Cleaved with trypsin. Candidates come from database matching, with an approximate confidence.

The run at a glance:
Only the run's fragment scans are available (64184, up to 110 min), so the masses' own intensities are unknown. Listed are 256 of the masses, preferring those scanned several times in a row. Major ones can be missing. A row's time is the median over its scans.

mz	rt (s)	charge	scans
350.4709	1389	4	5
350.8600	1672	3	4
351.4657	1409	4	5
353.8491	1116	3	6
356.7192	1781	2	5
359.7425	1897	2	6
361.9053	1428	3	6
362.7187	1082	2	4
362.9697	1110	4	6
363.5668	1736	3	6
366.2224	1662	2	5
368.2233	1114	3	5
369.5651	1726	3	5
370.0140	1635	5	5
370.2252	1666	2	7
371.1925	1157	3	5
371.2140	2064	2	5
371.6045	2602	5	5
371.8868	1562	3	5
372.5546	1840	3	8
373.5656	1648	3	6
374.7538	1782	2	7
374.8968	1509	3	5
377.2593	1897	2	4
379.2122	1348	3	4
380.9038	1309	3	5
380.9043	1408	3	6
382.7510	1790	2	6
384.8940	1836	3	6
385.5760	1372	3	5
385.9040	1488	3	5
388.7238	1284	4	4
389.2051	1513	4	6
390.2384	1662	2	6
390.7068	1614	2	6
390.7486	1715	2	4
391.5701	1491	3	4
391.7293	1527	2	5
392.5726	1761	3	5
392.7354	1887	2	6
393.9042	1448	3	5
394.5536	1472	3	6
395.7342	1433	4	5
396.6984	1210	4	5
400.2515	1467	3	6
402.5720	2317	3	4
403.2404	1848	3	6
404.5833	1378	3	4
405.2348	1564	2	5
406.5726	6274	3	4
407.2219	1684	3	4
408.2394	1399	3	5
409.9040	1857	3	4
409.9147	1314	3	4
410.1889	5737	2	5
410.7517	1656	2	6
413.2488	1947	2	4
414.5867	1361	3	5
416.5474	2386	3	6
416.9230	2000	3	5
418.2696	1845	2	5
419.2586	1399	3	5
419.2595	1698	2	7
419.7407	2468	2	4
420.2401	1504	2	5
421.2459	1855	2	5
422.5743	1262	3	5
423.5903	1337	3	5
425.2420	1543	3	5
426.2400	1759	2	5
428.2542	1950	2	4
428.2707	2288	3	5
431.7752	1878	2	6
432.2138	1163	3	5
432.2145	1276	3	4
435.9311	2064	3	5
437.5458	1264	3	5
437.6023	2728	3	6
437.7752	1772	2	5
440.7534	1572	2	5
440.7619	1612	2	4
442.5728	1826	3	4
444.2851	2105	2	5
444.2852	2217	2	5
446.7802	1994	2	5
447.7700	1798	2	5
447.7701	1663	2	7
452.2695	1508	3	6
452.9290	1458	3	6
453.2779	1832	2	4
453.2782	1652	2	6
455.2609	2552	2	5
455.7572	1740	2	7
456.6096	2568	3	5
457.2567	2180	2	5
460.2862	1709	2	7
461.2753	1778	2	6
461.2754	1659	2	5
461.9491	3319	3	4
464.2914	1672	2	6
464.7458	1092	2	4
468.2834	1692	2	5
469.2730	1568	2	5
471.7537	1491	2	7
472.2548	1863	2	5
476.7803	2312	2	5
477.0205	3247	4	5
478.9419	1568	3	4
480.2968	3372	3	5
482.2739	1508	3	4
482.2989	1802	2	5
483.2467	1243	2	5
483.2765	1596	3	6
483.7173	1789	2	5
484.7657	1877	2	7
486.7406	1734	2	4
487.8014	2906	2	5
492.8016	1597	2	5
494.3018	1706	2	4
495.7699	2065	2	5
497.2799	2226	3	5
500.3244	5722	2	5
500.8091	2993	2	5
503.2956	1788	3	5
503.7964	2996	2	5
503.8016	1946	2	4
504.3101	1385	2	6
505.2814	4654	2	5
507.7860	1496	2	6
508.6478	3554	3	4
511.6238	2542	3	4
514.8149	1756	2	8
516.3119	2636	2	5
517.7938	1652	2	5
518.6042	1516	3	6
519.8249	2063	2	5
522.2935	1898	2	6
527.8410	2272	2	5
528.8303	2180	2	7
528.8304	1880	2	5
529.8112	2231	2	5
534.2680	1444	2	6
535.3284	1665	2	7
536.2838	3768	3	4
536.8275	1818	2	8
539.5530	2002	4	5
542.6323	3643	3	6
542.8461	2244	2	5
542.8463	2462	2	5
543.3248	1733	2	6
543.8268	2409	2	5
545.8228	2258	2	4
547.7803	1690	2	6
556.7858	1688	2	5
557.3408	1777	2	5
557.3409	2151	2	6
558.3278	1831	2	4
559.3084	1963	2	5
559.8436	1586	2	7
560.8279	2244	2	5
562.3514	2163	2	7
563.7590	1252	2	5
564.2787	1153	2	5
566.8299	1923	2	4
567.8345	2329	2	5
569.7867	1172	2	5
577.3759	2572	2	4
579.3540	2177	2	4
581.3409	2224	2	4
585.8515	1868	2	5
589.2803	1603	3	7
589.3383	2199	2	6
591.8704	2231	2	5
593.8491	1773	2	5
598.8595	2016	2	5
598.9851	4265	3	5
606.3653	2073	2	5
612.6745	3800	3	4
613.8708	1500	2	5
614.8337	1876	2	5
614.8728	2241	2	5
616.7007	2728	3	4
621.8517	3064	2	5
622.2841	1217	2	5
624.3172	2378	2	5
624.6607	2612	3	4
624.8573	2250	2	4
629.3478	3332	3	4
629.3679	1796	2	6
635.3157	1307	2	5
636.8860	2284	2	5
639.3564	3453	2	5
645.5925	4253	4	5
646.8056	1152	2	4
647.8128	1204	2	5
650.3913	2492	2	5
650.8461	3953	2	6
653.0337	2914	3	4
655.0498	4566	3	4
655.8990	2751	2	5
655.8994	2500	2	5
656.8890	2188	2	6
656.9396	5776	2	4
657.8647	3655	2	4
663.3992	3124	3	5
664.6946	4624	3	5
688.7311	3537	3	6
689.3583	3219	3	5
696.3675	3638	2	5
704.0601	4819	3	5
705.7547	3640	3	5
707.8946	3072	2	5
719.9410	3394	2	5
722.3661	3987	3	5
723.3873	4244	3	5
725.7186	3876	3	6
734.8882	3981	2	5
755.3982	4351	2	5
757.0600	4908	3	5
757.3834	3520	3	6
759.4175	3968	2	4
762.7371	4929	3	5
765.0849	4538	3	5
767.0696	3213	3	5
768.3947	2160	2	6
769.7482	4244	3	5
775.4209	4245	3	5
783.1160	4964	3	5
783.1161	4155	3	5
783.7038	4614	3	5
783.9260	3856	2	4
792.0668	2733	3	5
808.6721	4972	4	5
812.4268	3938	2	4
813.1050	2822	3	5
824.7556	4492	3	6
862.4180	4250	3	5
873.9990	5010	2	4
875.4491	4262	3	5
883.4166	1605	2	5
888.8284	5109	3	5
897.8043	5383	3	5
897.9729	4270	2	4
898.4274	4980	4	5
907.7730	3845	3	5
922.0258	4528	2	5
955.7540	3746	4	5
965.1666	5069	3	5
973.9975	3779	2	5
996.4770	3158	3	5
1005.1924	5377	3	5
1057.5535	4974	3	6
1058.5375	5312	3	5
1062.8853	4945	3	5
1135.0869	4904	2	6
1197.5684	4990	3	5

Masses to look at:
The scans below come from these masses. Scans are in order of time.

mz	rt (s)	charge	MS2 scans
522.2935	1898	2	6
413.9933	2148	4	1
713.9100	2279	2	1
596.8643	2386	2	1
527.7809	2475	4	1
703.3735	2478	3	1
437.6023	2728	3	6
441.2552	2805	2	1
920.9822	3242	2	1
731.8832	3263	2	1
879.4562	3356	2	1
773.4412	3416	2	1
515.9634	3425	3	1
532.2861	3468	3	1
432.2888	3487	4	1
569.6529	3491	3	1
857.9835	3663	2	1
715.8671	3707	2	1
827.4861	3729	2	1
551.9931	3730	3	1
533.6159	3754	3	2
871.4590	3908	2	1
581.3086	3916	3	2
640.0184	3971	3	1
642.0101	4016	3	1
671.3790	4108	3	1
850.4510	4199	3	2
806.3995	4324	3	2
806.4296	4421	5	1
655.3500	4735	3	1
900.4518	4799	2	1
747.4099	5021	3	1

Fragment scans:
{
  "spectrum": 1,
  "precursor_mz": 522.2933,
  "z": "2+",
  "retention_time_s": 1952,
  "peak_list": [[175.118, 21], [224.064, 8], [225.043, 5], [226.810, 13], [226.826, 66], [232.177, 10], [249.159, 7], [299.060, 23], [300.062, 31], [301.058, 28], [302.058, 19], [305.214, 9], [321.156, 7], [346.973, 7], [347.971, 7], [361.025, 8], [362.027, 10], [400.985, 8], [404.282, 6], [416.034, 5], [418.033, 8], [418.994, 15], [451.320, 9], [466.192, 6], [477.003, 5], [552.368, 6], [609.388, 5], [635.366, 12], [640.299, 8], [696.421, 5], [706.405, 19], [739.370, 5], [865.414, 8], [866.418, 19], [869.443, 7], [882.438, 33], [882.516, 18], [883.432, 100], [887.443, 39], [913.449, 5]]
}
Annotation: y1 +R (175.118), y6 (640.299), b1 +(tmtpro)-V (404.282), b4 +SGS (635.366), b5 +A (706.405), y2-NH3 (321.156), whole tag (305.214)
Peptide matches:
#1 (tmtpro)-VSGSAYR (highly likely, 90%)

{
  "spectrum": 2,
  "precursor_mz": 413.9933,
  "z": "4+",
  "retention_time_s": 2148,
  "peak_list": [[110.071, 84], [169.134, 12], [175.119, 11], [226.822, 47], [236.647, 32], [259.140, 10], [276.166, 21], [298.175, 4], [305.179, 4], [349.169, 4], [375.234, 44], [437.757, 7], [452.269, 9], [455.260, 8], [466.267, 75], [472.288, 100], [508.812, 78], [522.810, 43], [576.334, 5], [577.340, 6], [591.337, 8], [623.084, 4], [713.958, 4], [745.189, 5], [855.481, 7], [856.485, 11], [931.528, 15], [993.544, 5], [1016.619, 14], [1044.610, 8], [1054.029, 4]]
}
Annotation: y1 +R (175.119), y2 +T (276.166), y3 +V (375.234), y4 +P (472.288), y4++ (236.647), y5++ +H (305.179), b5++ (437.757), b6 +G (931.528), b6++ (466.267), b7 +L (1044.610), b7++ (522.810), b8++ +H (591.337), y2-NH3 (259.140), y4-NH3 (455.260), a7 (1016.619), int(PVT) (298.175), H immonium (110.071)
Peptide matches:
#1 (tmtpro)-RIENGGLHPVTR (almost certain, 99%)

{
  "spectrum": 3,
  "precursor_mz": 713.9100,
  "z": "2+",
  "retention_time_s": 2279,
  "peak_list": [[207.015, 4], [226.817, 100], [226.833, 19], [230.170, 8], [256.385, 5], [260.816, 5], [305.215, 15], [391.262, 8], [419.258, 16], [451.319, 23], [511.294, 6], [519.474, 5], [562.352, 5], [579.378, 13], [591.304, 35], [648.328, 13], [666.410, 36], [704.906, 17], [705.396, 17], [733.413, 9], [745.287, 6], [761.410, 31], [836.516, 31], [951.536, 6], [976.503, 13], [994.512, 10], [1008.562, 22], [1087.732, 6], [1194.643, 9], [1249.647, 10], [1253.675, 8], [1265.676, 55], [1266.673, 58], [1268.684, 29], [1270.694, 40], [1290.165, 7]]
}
Annotation: y1 +K(tmtpro) (451.319), y2 +Q (579.378), y3 +S (666.410), y5 +GI (836.516), y6 +D (951.536), y7 +G (1008.562), b1 +(tmtpro)-N (419.258), b3 +GD (591.304), b4 +G (648.328), b5 +I (761.410), b7 +SQ (976.503), y2-NH3 (562.352), a1 (391.262), a5 (733.413), p-H2O++ (704.906), p-NH3++ (705.396), whole tag (305.215)
Peptide matches:
#1 (tmtpro)-NGDGISQK(tmtpro) (more likely than not, 80%)
#2 (tmtpro)-NGDGLSQK(tmtpro) (less likely, 20%)

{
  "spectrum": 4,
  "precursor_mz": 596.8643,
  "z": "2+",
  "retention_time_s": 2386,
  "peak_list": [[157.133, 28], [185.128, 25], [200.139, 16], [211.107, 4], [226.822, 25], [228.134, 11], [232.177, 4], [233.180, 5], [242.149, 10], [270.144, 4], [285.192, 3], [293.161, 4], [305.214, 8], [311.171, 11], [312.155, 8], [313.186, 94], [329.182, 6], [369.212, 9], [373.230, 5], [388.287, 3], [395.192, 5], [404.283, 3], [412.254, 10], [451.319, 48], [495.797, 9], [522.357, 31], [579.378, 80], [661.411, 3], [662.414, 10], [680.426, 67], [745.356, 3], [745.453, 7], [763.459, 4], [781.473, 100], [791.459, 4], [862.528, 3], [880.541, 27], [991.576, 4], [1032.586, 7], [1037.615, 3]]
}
Annotation: y1 +K(tmtpro) (451.319), y2 +A (522.357), y3 +G (579.378), y4 +T (680.426), y5 +T (781.473), y6 +V (880.541), b2 +AI (185.128), b3 +Q (313.186), b4 +V (412.254), y4-H2O (662.414), y5-H2O (763.459), y6-H2O (862.528), y7-NH3 (991.576), y7-H2O++ (495.797), a2 (157.133), a3 (285.192), int(QV-CO) (200.139), int(QV) (228.134), int(IQ) (242.149), int(QVT-H2O) (311.171), int(QVT) (329.182), whole tag (305.214)
Peptide matches:
#1 AIQVTTGAK(tmtpro) (almost certain, 99%)

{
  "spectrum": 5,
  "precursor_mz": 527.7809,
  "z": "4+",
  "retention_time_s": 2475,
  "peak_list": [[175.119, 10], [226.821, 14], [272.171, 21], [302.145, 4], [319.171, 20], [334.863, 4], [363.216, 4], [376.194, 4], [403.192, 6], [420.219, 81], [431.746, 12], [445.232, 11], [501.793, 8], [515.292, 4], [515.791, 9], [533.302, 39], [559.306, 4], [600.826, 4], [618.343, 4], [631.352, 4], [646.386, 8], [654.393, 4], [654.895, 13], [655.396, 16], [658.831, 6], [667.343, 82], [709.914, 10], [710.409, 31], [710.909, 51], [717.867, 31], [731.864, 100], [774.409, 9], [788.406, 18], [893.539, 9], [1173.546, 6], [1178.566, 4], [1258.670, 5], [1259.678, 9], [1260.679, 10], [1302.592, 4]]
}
Annotation: y1 +R (175.119), y3 +GS (319.171), y4 +T (420.219), y5 +I (533.302), y6 +L (646.386), b3++ +(tmtpro)-TYR (363.216), b4++ +H (431.746), b6++ +PA (515.791), b7++ +S (559.306), b9++ +TD (667.343), b9+++ (445.232), b10++ +E (731.864), b11++ +L (788.406), y3-NH3 (302.145), y4-NH3 (403.192), y5-H2O (515.292), b8-H2O++ (600.826), b9-NH3++ (658.831)
Peptide matches:
#1 (tmtpro)-TYRHPASTDELITGSR (almost certain, 99%)

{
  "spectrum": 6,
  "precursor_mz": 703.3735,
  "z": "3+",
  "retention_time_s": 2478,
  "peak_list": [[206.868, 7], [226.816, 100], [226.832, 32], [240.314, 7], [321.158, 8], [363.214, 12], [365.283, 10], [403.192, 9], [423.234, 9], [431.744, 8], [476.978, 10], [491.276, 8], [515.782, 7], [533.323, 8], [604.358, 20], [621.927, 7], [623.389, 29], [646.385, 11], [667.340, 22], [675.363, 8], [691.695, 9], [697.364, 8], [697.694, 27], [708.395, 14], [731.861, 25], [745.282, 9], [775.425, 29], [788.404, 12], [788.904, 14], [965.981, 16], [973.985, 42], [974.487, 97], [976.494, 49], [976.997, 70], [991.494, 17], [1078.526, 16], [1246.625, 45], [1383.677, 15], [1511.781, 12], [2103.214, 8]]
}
Same neutral mass as scan 5, in a different charge state and at about the same time. Recurring here: that scan's b3++, b4++, b6++, b9++, b10++, b11++ and y6.
Annotation: y6 (646.385), y7 +E (775.425), y9 +TD (991.494), y10 +S (1078.526), y12 +PA (1246.625), y13 +H (1383.677), b3++ +(tmtpro)-TYR (363.214), b4++ +H (431.744), b6++ +PA (515.782), b9++ +STD (667.340), b10++ +E (731.861), b11++ +L (788.404), y4-NH3 (403.192), b3-NH3 (708.395), b4-NH3++ (423.234), p-H2O+++ (697.364), p-NH3+++ (697.694), b11++ isotope (788.904)
Peptide matches:
#1 (tmtpro)-TYRHPASTDELITGSR (highly likely, 90%)

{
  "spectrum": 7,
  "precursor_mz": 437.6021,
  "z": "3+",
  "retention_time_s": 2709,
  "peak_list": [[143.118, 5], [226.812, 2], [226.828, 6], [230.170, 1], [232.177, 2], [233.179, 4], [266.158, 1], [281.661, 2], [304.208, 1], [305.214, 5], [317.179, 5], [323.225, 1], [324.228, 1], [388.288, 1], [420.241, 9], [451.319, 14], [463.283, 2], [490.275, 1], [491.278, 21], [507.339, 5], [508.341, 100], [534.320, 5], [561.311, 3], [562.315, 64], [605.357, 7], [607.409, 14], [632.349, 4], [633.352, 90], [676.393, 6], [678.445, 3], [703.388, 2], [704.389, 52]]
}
Annotation: y1 +K(tmtpro) (451.319), y2 +G (508.341), y3 +V (607.409), y3++ (304.208), y4 +A (678.445), b1 +(tmtpro)-D (420.241), b2 +A (491.278), b3 +A (562.315), b4 +A (633.352), b5 +A (704.389), a2 (463.283), a3 (534.320), a4 (605.357), a5 (676.393), whole tag (305.214)
Peptide matches:
#1 (tmtpro)-DAAAAVGK(tmtpro) (almost certain, 99%)

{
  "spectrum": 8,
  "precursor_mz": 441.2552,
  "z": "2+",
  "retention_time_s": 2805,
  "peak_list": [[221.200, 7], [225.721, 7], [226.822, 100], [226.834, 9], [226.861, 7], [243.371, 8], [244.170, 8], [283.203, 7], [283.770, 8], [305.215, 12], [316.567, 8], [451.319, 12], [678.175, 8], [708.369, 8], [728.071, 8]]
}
Annotation: nothing assigned
Peptide matches: unknown

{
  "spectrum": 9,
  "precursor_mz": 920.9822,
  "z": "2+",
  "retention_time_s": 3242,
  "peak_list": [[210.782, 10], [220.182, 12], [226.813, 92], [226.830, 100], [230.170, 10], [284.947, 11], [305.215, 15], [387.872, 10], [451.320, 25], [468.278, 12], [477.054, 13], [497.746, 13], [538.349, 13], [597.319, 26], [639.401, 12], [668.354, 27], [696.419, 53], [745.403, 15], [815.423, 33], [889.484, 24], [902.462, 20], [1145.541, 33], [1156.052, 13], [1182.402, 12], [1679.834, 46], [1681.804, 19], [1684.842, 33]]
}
Annotation: y1 +K(tmtpro) (451.320), y2 +S (538.349), y3 +T (639.401), y4 +G (696.419), b1 +(tmtpro)-Y (468.278), b2 +E (597.319), b3 +A (668.354), b4 +F (815.423), b5 +S (902.462), b7 +QD (1145.541), whole tag (305.215)
Peptide matches:
#1 (tmtpro)-YEAFSQDGTSK(tmtpro) (almost certain, 99%)

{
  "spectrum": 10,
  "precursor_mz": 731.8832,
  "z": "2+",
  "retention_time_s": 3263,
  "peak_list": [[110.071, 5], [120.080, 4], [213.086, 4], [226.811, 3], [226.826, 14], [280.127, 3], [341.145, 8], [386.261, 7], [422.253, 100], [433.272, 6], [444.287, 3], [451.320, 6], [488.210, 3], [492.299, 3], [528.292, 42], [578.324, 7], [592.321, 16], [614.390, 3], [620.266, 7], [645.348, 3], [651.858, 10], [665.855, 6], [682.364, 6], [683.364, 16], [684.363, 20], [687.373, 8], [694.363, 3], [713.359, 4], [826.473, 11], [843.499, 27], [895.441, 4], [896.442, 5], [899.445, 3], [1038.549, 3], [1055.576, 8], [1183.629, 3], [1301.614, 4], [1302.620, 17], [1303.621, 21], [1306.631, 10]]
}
Annotation: y3 +FGG (280.127), y6 +PDQ (620.266), b5 (843.499), b5++ (422.253), b7 +PD (1055.576), b7++ (528.292), b8 +Q (1183.629), b8++ (592.321), b9++ +F (665.855), b10++ +G (694.363), b3-NH3 (614.390), b5-NH3 (826.473), b7-NH3 (1038.549), int(PD) (213.086), int(PDQ) (341.145), int(PDQF) (488.210), F immonium (120.080)
Peptide matches:
#1 (tmtpro)-RLGPDPDQFGG (almost certain, 99%)

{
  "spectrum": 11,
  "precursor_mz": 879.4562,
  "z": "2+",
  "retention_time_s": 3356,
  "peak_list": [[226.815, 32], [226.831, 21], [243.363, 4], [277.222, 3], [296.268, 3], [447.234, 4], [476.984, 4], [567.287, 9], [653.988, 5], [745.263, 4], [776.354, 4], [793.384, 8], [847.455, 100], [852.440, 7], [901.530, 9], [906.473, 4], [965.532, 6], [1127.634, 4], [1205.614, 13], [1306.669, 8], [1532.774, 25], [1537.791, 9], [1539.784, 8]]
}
Annotation: y4 (567.287), y6 +PE (793.384), y7 +L (906.473), y10 +GEI (1205.614), y11 +T (1306.669), b5 (852.440), b6 +L (965.532), y6-NH3 (776.354), b6-CH4SO (901.530), b8-CH4SO (1127.634), p-CH4SO++ (847.455)
Peptide matches:
#1 (tmtpro)-M(ox)TGEILPEYQTR (highly likely, 90%)

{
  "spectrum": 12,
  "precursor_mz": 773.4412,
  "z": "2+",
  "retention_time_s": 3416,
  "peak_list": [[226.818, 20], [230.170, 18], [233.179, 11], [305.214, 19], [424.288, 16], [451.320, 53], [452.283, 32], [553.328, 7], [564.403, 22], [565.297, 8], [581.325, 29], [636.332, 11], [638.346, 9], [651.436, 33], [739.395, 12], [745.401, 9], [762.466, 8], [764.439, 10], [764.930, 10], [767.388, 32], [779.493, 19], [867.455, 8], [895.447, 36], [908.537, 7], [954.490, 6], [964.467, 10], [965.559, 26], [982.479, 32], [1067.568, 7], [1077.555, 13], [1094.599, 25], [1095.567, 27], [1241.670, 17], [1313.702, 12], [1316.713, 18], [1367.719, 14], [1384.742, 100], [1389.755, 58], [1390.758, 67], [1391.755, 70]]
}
Annotation: y1 +K(tmtpro) (451.320), y2 +L (564.403), y3 +S (651.436), y4 +Q (779.493), y5 +E (908.537), y6 +G (965.559), y7 +E (1094.599), b1 +(tmtpro)-F (452.283), b2 +E (581.325), b3 +G (638.346), b4 +E (767.388), b5 +Q (895.447), b6 +S (982.479), b7 +L (1095.567), y4-NH3 (762.466), b6-H2O (964.467), b7-H2O (1077.555), a1 (424.288), a2 (553.328), a4 (739.395), a5 (867.455), a6 (954.490), a7 (1067.568), p-H2O++ (764.439), p-NH3++ (764.930), whole tag (305.214)
Peptide matches:
#1 (tmtpro)-FEGEQSLK(tmtpro) (almost certain, 99%)

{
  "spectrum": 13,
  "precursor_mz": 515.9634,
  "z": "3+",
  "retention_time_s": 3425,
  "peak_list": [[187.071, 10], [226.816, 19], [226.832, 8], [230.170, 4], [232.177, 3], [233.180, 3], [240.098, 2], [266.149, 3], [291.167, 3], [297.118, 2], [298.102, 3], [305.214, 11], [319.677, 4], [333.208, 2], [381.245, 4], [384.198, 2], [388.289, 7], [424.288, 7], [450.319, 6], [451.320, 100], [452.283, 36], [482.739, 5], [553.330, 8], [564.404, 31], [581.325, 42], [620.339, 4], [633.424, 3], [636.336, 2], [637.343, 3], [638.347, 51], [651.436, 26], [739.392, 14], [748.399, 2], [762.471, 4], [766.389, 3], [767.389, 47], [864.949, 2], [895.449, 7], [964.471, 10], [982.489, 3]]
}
The same neutral mass as scan 12, at another charge and at about the same time. The peaks in common include scan 12's b2, b3, b4, b5, b6, y1, y2 and y3.
Annotation: y1 +K(tmtpro) (451.320), y2 +L (564.404), y3 +S (651.436), b1 +(tmtpro)-F (452.283), b2 +E (581.325), b3 +G (638.347), b4 +E (767.389), b5 +Q (895.449), b6 +S (982.489), y3-H2O (633.424), y4-NH3 (762.471), y4-H2O++ (381.245), b3-H2O (620.339), b6-H2O (964.471), a1 (424.288), a2 (553.330), a4 (739.392), int(EG) (187.071), whole tag (305.214)
Peptide matches:
#1 (tmtpro)-FEGEQSLK(tmtpro) (almost certain, 99%)

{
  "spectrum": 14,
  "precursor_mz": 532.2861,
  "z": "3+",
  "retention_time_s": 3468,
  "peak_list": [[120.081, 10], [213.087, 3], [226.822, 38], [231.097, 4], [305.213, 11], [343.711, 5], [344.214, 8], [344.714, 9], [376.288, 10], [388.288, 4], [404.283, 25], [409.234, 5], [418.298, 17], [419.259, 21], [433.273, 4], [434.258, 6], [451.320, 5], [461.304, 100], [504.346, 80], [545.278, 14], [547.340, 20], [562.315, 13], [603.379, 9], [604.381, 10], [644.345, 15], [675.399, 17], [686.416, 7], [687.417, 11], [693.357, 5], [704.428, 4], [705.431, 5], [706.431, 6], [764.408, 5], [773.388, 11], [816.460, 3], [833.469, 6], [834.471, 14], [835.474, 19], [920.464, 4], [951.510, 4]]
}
Annotation: y4 (545.278), y5 +V (644.345), y6 +E (773.388), y7 +F (920.464), b1 +(tmtpro)-L (418.298), b2 +E (547.340), b3 +Q (675.399), b5 +FE (951.510), F immonium (120.081), whole tag (305.213)
Peptide matches:
#1 (tmtpro)-LEQFEVNQQR (almost certain, 99%)

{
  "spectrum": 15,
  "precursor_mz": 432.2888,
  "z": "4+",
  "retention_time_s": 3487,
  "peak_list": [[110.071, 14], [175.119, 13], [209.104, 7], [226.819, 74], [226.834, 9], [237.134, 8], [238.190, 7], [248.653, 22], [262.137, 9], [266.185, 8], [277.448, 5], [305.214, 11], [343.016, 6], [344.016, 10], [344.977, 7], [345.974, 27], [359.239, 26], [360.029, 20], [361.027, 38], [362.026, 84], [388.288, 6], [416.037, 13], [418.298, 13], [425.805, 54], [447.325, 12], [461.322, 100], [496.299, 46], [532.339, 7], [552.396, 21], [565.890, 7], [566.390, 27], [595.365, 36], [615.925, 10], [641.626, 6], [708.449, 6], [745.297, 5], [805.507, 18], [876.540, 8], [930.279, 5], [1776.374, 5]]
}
Annotation: y1 +R (175.119), y3 +AL (359.239), y4 +H (496.299), y4++ (248.653), y5 +V (595.365), y6 +I (708.449), y7 +P (805.507), y8 +A (876.540), b1 +(tmtpro)-I (418.298), b2++ +K(tmtpro) (425.805), b3++ +A (461.322), b5++ +PI (566.390), b6++ +V (615.925), int(HA) (209.104), int(VH) (237.134), H immonium (110.071), whole tag (305.214)
Peptide matches:
#1 (tmtpro)-IK(tmtpro)APIVHALR (almost certain, 99%)

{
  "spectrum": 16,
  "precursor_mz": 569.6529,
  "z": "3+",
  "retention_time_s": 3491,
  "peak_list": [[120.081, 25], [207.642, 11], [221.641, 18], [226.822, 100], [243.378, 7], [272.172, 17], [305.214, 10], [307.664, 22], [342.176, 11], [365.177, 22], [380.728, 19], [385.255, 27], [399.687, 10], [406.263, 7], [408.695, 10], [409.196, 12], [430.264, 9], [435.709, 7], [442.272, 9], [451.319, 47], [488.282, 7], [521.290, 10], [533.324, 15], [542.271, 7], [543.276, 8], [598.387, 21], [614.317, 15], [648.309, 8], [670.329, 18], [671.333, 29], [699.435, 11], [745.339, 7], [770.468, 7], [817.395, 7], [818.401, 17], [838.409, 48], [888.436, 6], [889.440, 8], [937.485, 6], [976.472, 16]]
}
Annotation: y1 +K(tmtpro) (451.319), y2 +F (598.387), y3 +T (699.435), y4 +A (770.468), b1 +(tmtpro)-T (406.263), b2 +N(deam) (521.290), b5 +TTD (838.409), b6 +V (937.485), F immonium (120.081), whole tag (305.214)
Peptide matches:
#1 (tmtpro)-TN(deam)TTDVATFK(tmtpro) (almost certain, 99%)

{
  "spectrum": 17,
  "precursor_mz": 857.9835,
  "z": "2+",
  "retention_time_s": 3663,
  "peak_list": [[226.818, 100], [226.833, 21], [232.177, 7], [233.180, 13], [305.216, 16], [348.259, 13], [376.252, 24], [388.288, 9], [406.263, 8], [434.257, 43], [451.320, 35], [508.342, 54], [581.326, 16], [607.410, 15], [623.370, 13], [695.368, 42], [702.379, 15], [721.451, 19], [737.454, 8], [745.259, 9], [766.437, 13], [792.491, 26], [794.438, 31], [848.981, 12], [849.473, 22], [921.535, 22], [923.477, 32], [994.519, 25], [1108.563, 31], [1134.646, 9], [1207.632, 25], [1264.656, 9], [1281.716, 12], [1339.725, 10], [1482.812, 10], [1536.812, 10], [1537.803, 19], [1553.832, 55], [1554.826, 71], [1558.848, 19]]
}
Annotation: y1 +K(tmtpro) (451.320), y2 +G (508.342), y3 +V (607.410), y4 +N (721.451), y5 +A (792.491), y6 +E (921.535), y8 +NV (1134.646), y9 +F (1281.716), b1 +(tmtpro)-E (434.257), b2 +F (581.326), b3 +N (695.368), b4 +V (794.438), b5 +E (923.477), b6 +A (994.519), b7 +N (1108.563), b8 +V (1207.632), b9 +G (1264.656), a1 (406.263), a4 (766.437), p-H2O++ (848.981), p-NH3++ (849.473), whole tag (305.216)
Peptide matches:
#1 (tmtpro)-EFNVEANVGK(tmtpro) (almost certain, 99%)

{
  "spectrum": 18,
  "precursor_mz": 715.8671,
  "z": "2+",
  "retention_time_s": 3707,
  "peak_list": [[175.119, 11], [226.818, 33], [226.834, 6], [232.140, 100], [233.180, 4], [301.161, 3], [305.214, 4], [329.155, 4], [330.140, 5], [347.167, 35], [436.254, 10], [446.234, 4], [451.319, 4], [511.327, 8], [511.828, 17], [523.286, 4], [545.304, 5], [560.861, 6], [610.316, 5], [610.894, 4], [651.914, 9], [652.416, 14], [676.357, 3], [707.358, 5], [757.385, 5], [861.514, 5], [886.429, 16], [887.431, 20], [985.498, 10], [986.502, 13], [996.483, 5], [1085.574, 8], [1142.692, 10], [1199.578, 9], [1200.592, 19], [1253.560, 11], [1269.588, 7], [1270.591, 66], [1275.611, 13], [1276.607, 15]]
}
Annotation: y1 +R (175.119), y2 +G (232.140), y3 +N(deam) (347.167), y4 +V (446.234), y5 +V (545.304), b1 +(tmtpro)-M (436.254), b2 +S (523.286), b3 +S (610.316), b4 +F (757.385), b5 +E (886.429), b6 +V (985.498), y3-H2O (329.155), y3-NH3 (330.140), p-NH3++ (707.358), whole tag (305.214)
Peptide matches:
#1 (tmtpro)-MSSFEVVN(deam)GR (almost certain, 99%)

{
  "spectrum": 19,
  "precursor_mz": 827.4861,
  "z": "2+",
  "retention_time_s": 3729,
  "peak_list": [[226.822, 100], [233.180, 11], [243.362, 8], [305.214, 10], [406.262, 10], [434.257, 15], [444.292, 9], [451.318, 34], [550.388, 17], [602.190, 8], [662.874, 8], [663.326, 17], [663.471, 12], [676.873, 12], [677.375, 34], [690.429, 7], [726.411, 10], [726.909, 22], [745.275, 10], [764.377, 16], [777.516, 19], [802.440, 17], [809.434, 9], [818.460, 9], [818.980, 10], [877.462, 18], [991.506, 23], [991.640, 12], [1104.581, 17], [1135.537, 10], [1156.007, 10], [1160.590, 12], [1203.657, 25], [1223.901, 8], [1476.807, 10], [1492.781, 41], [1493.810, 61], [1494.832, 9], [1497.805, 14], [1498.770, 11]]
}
Annotation: y1 +K(tmtpro) (451.318), y2 +V (550.388), y3 +L (663.471), y4 +N (777.516), y6 +TI (991.640), b1 +(tmtpro)-E (434.257), b3 +ND (663.326), b4 +T (764.377), b5 +I (877.462), b6 +N (991.506), b7 +L (1104.581), b8 +V (1203.657), a1 (406.262), p-NH3++ (818.980), whole tag (305.214)
Peptide matches:
#1 (tmtpro)-ENDTINLVK(tmtpro) (almost certain, 99%)

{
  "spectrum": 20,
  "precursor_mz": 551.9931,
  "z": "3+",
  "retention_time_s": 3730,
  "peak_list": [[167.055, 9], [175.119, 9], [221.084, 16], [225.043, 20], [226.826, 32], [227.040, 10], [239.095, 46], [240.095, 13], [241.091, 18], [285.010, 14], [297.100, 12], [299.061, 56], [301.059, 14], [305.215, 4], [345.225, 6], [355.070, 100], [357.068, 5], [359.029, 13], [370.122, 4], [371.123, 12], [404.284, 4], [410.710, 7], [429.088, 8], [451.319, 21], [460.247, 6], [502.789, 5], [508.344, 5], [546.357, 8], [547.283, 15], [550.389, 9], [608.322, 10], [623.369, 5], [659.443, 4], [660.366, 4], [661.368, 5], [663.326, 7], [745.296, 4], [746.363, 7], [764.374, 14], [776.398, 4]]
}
Same neutral mass as scan 19, in a different charge state and at about the same time. Recurring here: scan 19's b3, b4, y1 and y2.
Annotation: y1 +K(tmtpro) (451.319), y2 +V (550.389), b3 +(tmtpro)-END (663.326), b4 +T (764.374), b4-H2O (746.363), whole tag (305.215)
Peptide matches:
#1 (tmtpro)-ENDTINLVK(tmtpro) (highly likely, 90%)

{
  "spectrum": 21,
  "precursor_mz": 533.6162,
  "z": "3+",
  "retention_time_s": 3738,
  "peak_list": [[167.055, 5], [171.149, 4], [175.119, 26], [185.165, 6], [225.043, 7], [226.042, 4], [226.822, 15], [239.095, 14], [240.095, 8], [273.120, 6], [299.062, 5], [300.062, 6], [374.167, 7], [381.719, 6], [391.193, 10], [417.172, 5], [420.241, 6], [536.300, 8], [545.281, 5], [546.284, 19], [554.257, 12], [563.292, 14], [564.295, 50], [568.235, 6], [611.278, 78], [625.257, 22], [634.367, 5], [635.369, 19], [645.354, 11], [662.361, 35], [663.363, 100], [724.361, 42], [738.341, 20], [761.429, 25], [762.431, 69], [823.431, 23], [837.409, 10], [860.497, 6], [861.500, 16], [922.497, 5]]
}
Annotation: nothing assigned
Peptide matches: no peptide assigned

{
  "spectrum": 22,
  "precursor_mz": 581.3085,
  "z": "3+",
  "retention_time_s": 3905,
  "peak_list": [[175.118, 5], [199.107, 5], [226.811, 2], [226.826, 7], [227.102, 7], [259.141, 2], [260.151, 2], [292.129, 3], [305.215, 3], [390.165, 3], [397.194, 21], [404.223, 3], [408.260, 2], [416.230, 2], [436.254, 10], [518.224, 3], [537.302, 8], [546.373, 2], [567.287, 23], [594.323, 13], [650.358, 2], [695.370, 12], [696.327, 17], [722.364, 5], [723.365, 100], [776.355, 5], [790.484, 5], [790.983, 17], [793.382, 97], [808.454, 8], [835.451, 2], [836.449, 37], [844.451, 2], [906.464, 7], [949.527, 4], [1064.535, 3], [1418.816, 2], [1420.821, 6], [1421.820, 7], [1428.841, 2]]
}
Compared with scan 11, the neutral mass is about 15.99 Da lighter. The peaks in common include scan 11's y4, y6 and y7. Shifted by that mass: that scan's b5 to 836.449, b6 to 949.527.
Annotation: y1 +R (175.118), y3 +QT (404.223), y4 +Y (567.287), y5 +E (696.327), y6 +P (793.382), y6++ (397.194), y7 +L (906.464), b1 +(tmtpro)-M (436.254), b2 +T (537.302), b3 +G (594.323), b4 +E (723.365), b5 +I (836.449), b6 +L (949.527), y2-NH3 (259.141), y6-NH3 (776.355), a1 (408.260), a4 (695.370), a5 (808.454), int(PE-CO) (199.107), int(PE) (227.102), int(YQ) (292.129), int(PEY) (390.165), int(PEYQ) (518.224), whole tag (305.215)
Peptide matches:
#1 (tmtpro)-MTGEILPEYQTR (almost certain, 99%)

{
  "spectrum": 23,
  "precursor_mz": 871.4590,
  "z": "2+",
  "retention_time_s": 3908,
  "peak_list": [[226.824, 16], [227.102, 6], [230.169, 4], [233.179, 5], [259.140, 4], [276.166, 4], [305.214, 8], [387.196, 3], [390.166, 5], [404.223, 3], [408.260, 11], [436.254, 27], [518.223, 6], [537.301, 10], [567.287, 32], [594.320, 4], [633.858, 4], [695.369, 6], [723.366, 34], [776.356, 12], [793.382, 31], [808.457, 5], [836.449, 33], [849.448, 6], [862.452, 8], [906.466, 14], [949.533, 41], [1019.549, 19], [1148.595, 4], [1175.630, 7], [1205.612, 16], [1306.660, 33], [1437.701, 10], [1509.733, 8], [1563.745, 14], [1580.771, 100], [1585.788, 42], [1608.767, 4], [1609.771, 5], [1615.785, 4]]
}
Same neutral mass as scan 22, at another charge and at about the same time. Shared peaks include that scan's b3, b4, b5, b6, y3, y4, y6 and y7.
Annotation: y2 +TR (276.166), y3 +Q (404.223), y4 +Y (567.287), y6 +PE (793.382), y7 +L (906.466), y8 +I (1019.549), y9 +E (1148.595), y10 +G (1205.612), y11 +T (1306.660), b1 +(tmtpro)-M (436.254), b2 +T (537.301), b3 +G (594.320), b4 +E (723.366), b5 +I (836.449), b6 +L (949.533), b8 +PE (1175.630), y2-NH3 (259.140), y3-NH3 (387.196), y6-NH3 (776.356), a1 (408.260), a4 (695.369), a5 (808.457), p-H2O++ (862.452), int(PE) (227.102), int(PEY) (390.166), int(PEYQ) (518.223), whole tag (305.214)
Peptide matches:
#1 (tmtpro)-MTGEILPEYQTR (almost certain, 99%)

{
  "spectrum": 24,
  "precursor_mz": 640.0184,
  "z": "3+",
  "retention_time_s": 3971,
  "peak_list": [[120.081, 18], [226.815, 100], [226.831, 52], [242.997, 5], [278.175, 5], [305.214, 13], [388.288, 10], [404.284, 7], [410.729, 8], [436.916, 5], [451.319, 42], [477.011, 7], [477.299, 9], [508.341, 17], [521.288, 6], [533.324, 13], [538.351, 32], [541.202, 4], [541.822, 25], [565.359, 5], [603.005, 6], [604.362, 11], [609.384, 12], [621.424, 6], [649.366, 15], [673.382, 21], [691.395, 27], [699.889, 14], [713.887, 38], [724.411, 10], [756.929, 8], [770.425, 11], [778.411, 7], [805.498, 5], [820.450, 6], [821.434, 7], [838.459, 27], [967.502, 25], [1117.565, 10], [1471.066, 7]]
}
Annotation: y1 +K(tmtpro) (451.319), y2 +S (538.351), y3 +A (609.384), y4 +D (724.411), b1 +(tmtpro)-V (404.284), b2 +E (533.324), b3 +A (604.362), b4 +S (691.395), b5 +F (838.459), b6 +E (967.502), y5-NH3 (821.434), y5-H2O++ (410.729), b4-H2O (673.382), b5-H2O (820.450), F immonium (120.081), whole tag (305.214)
Peptide matches:
#1 (tmtpro)-VEASFELNDASK(tmtpro) (almost certain, 99%)

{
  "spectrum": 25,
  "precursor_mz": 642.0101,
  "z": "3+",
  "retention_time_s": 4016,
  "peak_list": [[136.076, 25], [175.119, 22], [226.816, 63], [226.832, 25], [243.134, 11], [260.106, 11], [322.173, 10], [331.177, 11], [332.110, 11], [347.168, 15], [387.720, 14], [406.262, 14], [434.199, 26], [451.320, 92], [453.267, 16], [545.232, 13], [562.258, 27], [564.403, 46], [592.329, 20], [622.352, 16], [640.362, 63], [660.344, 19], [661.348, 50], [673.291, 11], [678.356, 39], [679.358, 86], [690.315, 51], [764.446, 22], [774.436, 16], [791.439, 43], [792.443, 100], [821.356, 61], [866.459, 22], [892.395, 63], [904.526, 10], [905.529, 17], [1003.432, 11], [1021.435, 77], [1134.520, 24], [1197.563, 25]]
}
Annotation: y1 +K(tmtpro) (451.320), y2 +L (564.403), b1 +(tmtpro)-T (406.262), b3 +FS (640.362), b5 +PE (866.459), b8 +SED (1197.563), b3-H2O (622.352), int(SED) (332.110), Y immonium (136.076)
Peptide matches:
#1 (tmtpro)-TFSPESEDYLK(tmtpro) (almost certain, 99%)
Likely also present: (tmtpro)-EGTSIIEAMQQSGDR (3+, m/z 642.66): y1 (175.119), y3 (347.168), y4 (434.199), y5 (562.258), b3 (592.329), b4 (679.358), y6 (690.315), b5 (792.443), y7 (821.356), y8 (892.395), b6 (905.529), y9 (1021.435), y10 (1134.520)

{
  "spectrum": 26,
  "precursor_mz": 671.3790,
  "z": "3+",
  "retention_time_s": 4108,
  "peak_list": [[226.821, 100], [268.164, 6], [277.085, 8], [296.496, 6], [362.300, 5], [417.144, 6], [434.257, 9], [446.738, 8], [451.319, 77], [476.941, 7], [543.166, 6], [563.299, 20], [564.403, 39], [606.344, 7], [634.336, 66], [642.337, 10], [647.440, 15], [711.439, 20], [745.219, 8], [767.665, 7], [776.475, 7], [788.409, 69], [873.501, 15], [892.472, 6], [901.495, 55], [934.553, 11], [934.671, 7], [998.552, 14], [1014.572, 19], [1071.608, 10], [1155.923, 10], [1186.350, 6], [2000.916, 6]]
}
Annotation: y1 +K(tmtpro) (451.319), y2 +I (564.403), y3 +M(ox) (711.439), y6 +GTE (998.552), b1 +(tmtpro)-E (434.257), b2 +E (563.299), b3 +A (634.336), b5 +PG (788.409), b6 +L (901.495), b7 +L (1014.572), b8 +G (1071.608), y3-CH4SO (647.440), y6-CH4SO (934.553), a3 (606.344), a6 (873.501), int(PGL) (268.164), int(EM(ox)) (277.085)
Peptide matches:
#1 (tmtpro)-EEAPGLLGTEM(ox)IK(tmtpro) (almost certain, 99%)

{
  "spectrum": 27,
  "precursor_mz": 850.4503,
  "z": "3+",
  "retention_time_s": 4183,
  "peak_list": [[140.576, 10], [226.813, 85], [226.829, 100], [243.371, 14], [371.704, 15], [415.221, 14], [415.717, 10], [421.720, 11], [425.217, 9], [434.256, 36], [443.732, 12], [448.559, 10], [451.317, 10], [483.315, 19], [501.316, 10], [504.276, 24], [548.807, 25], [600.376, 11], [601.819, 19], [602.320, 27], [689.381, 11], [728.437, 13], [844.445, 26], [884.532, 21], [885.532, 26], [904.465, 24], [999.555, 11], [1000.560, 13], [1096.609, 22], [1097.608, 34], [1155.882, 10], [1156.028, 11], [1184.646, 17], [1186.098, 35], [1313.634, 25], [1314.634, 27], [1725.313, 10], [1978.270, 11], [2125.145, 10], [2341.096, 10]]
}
Annotation: y5 (501.316), y6 +V (600.376), y7 +Q (728.437), y9 +GV (884.532), y10 +N(deam) (999.555), y11 +P (1096.609), y11++ (548.807), b1 +(tmtpro)-E (434.256), b4 +PGT (689.381), b7 +ASG (904.465), p-NH3+++ (844.445), y9 isotope (885.532), y10 isotope (1000.560), y11 isotope (1097.608)
Peptide matches:
#1 (tmtpro)-EPGTASGLNAYSPN(deam)GVQVGLGVR as its M+1 isotope (highly likely, 90%)

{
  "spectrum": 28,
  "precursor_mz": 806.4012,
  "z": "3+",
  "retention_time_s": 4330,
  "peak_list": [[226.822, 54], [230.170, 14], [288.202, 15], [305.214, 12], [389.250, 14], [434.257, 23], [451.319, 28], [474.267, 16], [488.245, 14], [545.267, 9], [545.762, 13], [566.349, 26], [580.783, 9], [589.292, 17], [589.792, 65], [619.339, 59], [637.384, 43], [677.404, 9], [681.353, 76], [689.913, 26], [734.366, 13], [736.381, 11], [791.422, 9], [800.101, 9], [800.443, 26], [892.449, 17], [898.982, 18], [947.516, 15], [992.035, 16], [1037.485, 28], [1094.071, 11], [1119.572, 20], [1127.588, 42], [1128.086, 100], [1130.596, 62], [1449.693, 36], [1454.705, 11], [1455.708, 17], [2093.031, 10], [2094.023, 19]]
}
Annotation: y1 +K(tmtpro) (451.319), y2 +D (566.349), y3 +A (637.384), y4 +Y (800.443), y5 +F (947.516), y5++ (474.267), b3 +(tmtpro)-FND (681.353), b5 +PN (892.449), whole tag (305.214)
Peptide matches:
#1 (tmtpro)-FNDPNTNAYEFYADK(tmtpro) (almost certain, 99%)

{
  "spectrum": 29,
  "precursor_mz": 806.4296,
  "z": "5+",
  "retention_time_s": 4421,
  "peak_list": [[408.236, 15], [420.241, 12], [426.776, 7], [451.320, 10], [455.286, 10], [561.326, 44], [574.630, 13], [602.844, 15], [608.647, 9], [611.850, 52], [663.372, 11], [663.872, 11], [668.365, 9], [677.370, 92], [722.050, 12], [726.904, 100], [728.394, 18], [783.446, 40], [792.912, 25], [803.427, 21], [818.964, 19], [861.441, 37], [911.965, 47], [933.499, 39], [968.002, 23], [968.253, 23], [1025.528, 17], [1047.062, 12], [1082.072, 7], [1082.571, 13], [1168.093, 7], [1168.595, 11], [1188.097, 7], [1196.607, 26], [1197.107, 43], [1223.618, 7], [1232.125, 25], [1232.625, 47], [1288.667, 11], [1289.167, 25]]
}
Annotation: y8++ (663.872), y9++ +E (728.394), y10++ +E (792.912), y11++ +H (861.441), y11+++ (574.630), y12++ +T (911.965), y14++ +NI (1025.528), y15++ +L (1082.072), y17++ +GD (1168.093), y18++ +G (1196.607), y19++ +A (1232.125), y20++ +I (1288.667), b1 +(tmtpro)-D (420.241), b2++ +K(tmtpro) (426.776), b3++ +G (455.286), b5++ +PD (561.326), b6++ +T (611.850), b7++ +M (677.370), b8++ +V (726.904), b9++ +I (783.446), b10++ +A (818.964), b13++ +GGD (933.499), b15++ +LN (1047.062), y18-NH3++ (1188.097), y19-NH3++ (1223.618), b6-H2O++ (602.844), b7-H2O++ (668.365), y15++ isotope (1082.571), y17++ isotope (1168.595), y18++ isotope (1197.107), y19++ isotope (1232.625), y20++ isotope (1289.167)
Peptide matches:
#1 (tmtpro)-DK(tmtpro)GPDTMVIAGGDLNITHEEESK(tmtpro)ENIFR (almost certain, 99%)

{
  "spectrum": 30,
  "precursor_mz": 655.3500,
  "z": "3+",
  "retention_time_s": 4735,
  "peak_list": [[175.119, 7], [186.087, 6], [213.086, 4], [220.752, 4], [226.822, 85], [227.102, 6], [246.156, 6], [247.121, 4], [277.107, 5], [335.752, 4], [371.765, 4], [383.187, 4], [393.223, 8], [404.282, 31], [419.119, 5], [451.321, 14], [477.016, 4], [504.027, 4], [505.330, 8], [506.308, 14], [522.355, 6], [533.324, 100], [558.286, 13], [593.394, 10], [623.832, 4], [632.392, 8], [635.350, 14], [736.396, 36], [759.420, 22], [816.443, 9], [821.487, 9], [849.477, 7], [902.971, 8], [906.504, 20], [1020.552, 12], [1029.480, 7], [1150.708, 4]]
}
Annotation: y1 +R (175.119), y2 +A (246.156), y3 +F (393.223), y4 +L (506.308), y5 +E (635.350), y6 +T (736.396), y7 +L (849.477), y8 +G (906.504), y9 +N (1020.552), b1 +(tmtpro)-V (404.282), b2 +E (533.324), b4 +PE (759.420), b5 +G (816.443), a2 (505.330), int(GQ) (186.087), int(EP) (227.102)
Peptide matches:
#1 (tmtpro)-VEPEGQNGLTELFAR (almost certain, 99%)

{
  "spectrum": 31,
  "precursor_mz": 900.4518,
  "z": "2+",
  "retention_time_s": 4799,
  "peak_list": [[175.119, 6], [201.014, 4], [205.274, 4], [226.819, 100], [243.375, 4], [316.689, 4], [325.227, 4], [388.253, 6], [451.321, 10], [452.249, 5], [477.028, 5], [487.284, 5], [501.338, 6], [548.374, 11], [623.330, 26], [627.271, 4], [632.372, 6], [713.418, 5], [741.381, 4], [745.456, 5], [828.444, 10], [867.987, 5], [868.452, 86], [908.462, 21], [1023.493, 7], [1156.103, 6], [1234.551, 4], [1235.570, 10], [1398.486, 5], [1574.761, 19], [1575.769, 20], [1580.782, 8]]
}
Annotation: y1 +R (175.119), y4 +WYV (623.330), y7 +IGD (908.462), y8 +D (1023.493), y10 +PD (1235.570), b1 +(tmtpro)-M(ox) (452.249), b2-CH4SO (501.338), b4-CH4SO (713.418), b5-CH4SO (828.444), p-CH4SO++ (868.452)
Peptide matches:
#1 (tmtpro)-M(ox)LPDDIGDWYVR (almost certain, 99%)

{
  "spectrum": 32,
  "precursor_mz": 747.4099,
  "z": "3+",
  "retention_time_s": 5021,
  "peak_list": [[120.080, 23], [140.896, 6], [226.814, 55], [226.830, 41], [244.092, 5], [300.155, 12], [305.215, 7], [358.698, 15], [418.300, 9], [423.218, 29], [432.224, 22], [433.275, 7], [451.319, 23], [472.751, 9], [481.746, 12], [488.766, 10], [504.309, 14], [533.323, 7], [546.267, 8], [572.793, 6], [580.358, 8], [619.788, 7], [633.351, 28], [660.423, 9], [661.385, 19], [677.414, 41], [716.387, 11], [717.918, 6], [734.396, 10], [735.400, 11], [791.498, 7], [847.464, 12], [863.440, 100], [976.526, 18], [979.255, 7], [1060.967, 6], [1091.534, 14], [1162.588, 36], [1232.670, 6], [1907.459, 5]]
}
Annotation: y1 +K(tmtpro) (451.319), y2 +E (580.358), y3 +P (677.414), b1 +(tmtpro)-L (418.300), b2 +D (533.323), b3 +Q (661.385), b4 +W (847.464), b6 +DE (1091.534), whole tag (305.215)
Peptide matches:
#1 (tmtpro)-LDQWDEM(ox)VLLPEK(tmtpro) (almost certain, 99%)

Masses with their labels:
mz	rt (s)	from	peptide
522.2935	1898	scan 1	(tmtpro)-VSGSAYR
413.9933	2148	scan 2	(tmtpro)-RIENGGLHPVTR
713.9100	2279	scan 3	(tmtpro)-NGDGISQK(tmtpro) (I or L uncertain)
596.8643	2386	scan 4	AIQVTTGAK(tmtpro)
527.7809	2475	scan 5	(tmtpro)-TYRHPASTDELITGSR
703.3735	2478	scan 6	(tmtpro)-TYRHPASTDELITGSR
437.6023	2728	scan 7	(tmtpro)-DAAAAVGK(tmtpro)
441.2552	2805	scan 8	unlabelled
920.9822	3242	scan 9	(tmtpro)-YEAFSQDGTSK(tmtpro)
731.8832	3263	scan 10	(tmtpro)-RLGPDPDQFGG
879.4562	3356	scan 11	(tmtpro)-M(ox)TGEILPEYQTR
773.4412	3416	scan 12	(tmtpro)-FEGEQSLK(tmtpro)
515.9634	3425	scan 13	(tmtpro)-FEGEQSLK(tmtpro)
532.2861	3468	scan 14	(tmtpro)-LEQFEVNQQR
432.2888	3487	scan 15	(tmtpro)-IK(tmtpro)APIVHALR
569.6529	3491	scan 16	(tmtpro)-TN(deam)TTDVATFK(tmtpro)
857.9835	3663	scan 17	(tmtpro)-EFNVEANVGK(tmtpro)
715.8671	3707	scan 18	(tmtpro)-MSSFEVVN(deam)GR
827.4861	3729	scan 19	(tmtpro)-ENDTINLVK(tmtpro)
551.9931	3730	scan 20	(tmtpro)-ENDTINLVK(tmtpro)
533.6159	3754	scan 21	unlabelled
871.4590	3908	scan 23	(tmtpro)-MTGEILPEYQTR
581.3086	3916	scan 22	(tmtpro)-MTGEILPEYQTR
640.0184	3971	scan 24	(tmtpro)-VEASFELNDASK(tmtpro)
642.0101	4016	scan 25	(tmtpro)-TFSPESEDYLK(tmtpro)
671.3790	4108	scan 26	(tmtpro)-EEAPGLLGTEM(ox)IK(tmtpro)
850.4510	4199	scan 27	(tmtpro)-EPGTASGLNAYSPN(deam)GVQVGLGVR as its M+1 isotope
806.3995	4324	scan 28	(tmtpro)-FNDPNTNAYEFYADK(tmtpro)
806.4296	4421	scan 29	(tmtpro)-DK(tmtpro)GPDTMVIAGGDLNITHEEESK(tmtpro)ENIFR
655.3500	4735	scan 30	(tmtpro)-VEPEGQNGLTELFAR
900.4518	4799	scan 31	(tmtpro)-M(ox)LPDDIGDWYVR
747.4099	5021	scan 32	(tmtpro)-LDQWDEM(ox)VLLPEK(tmtpro)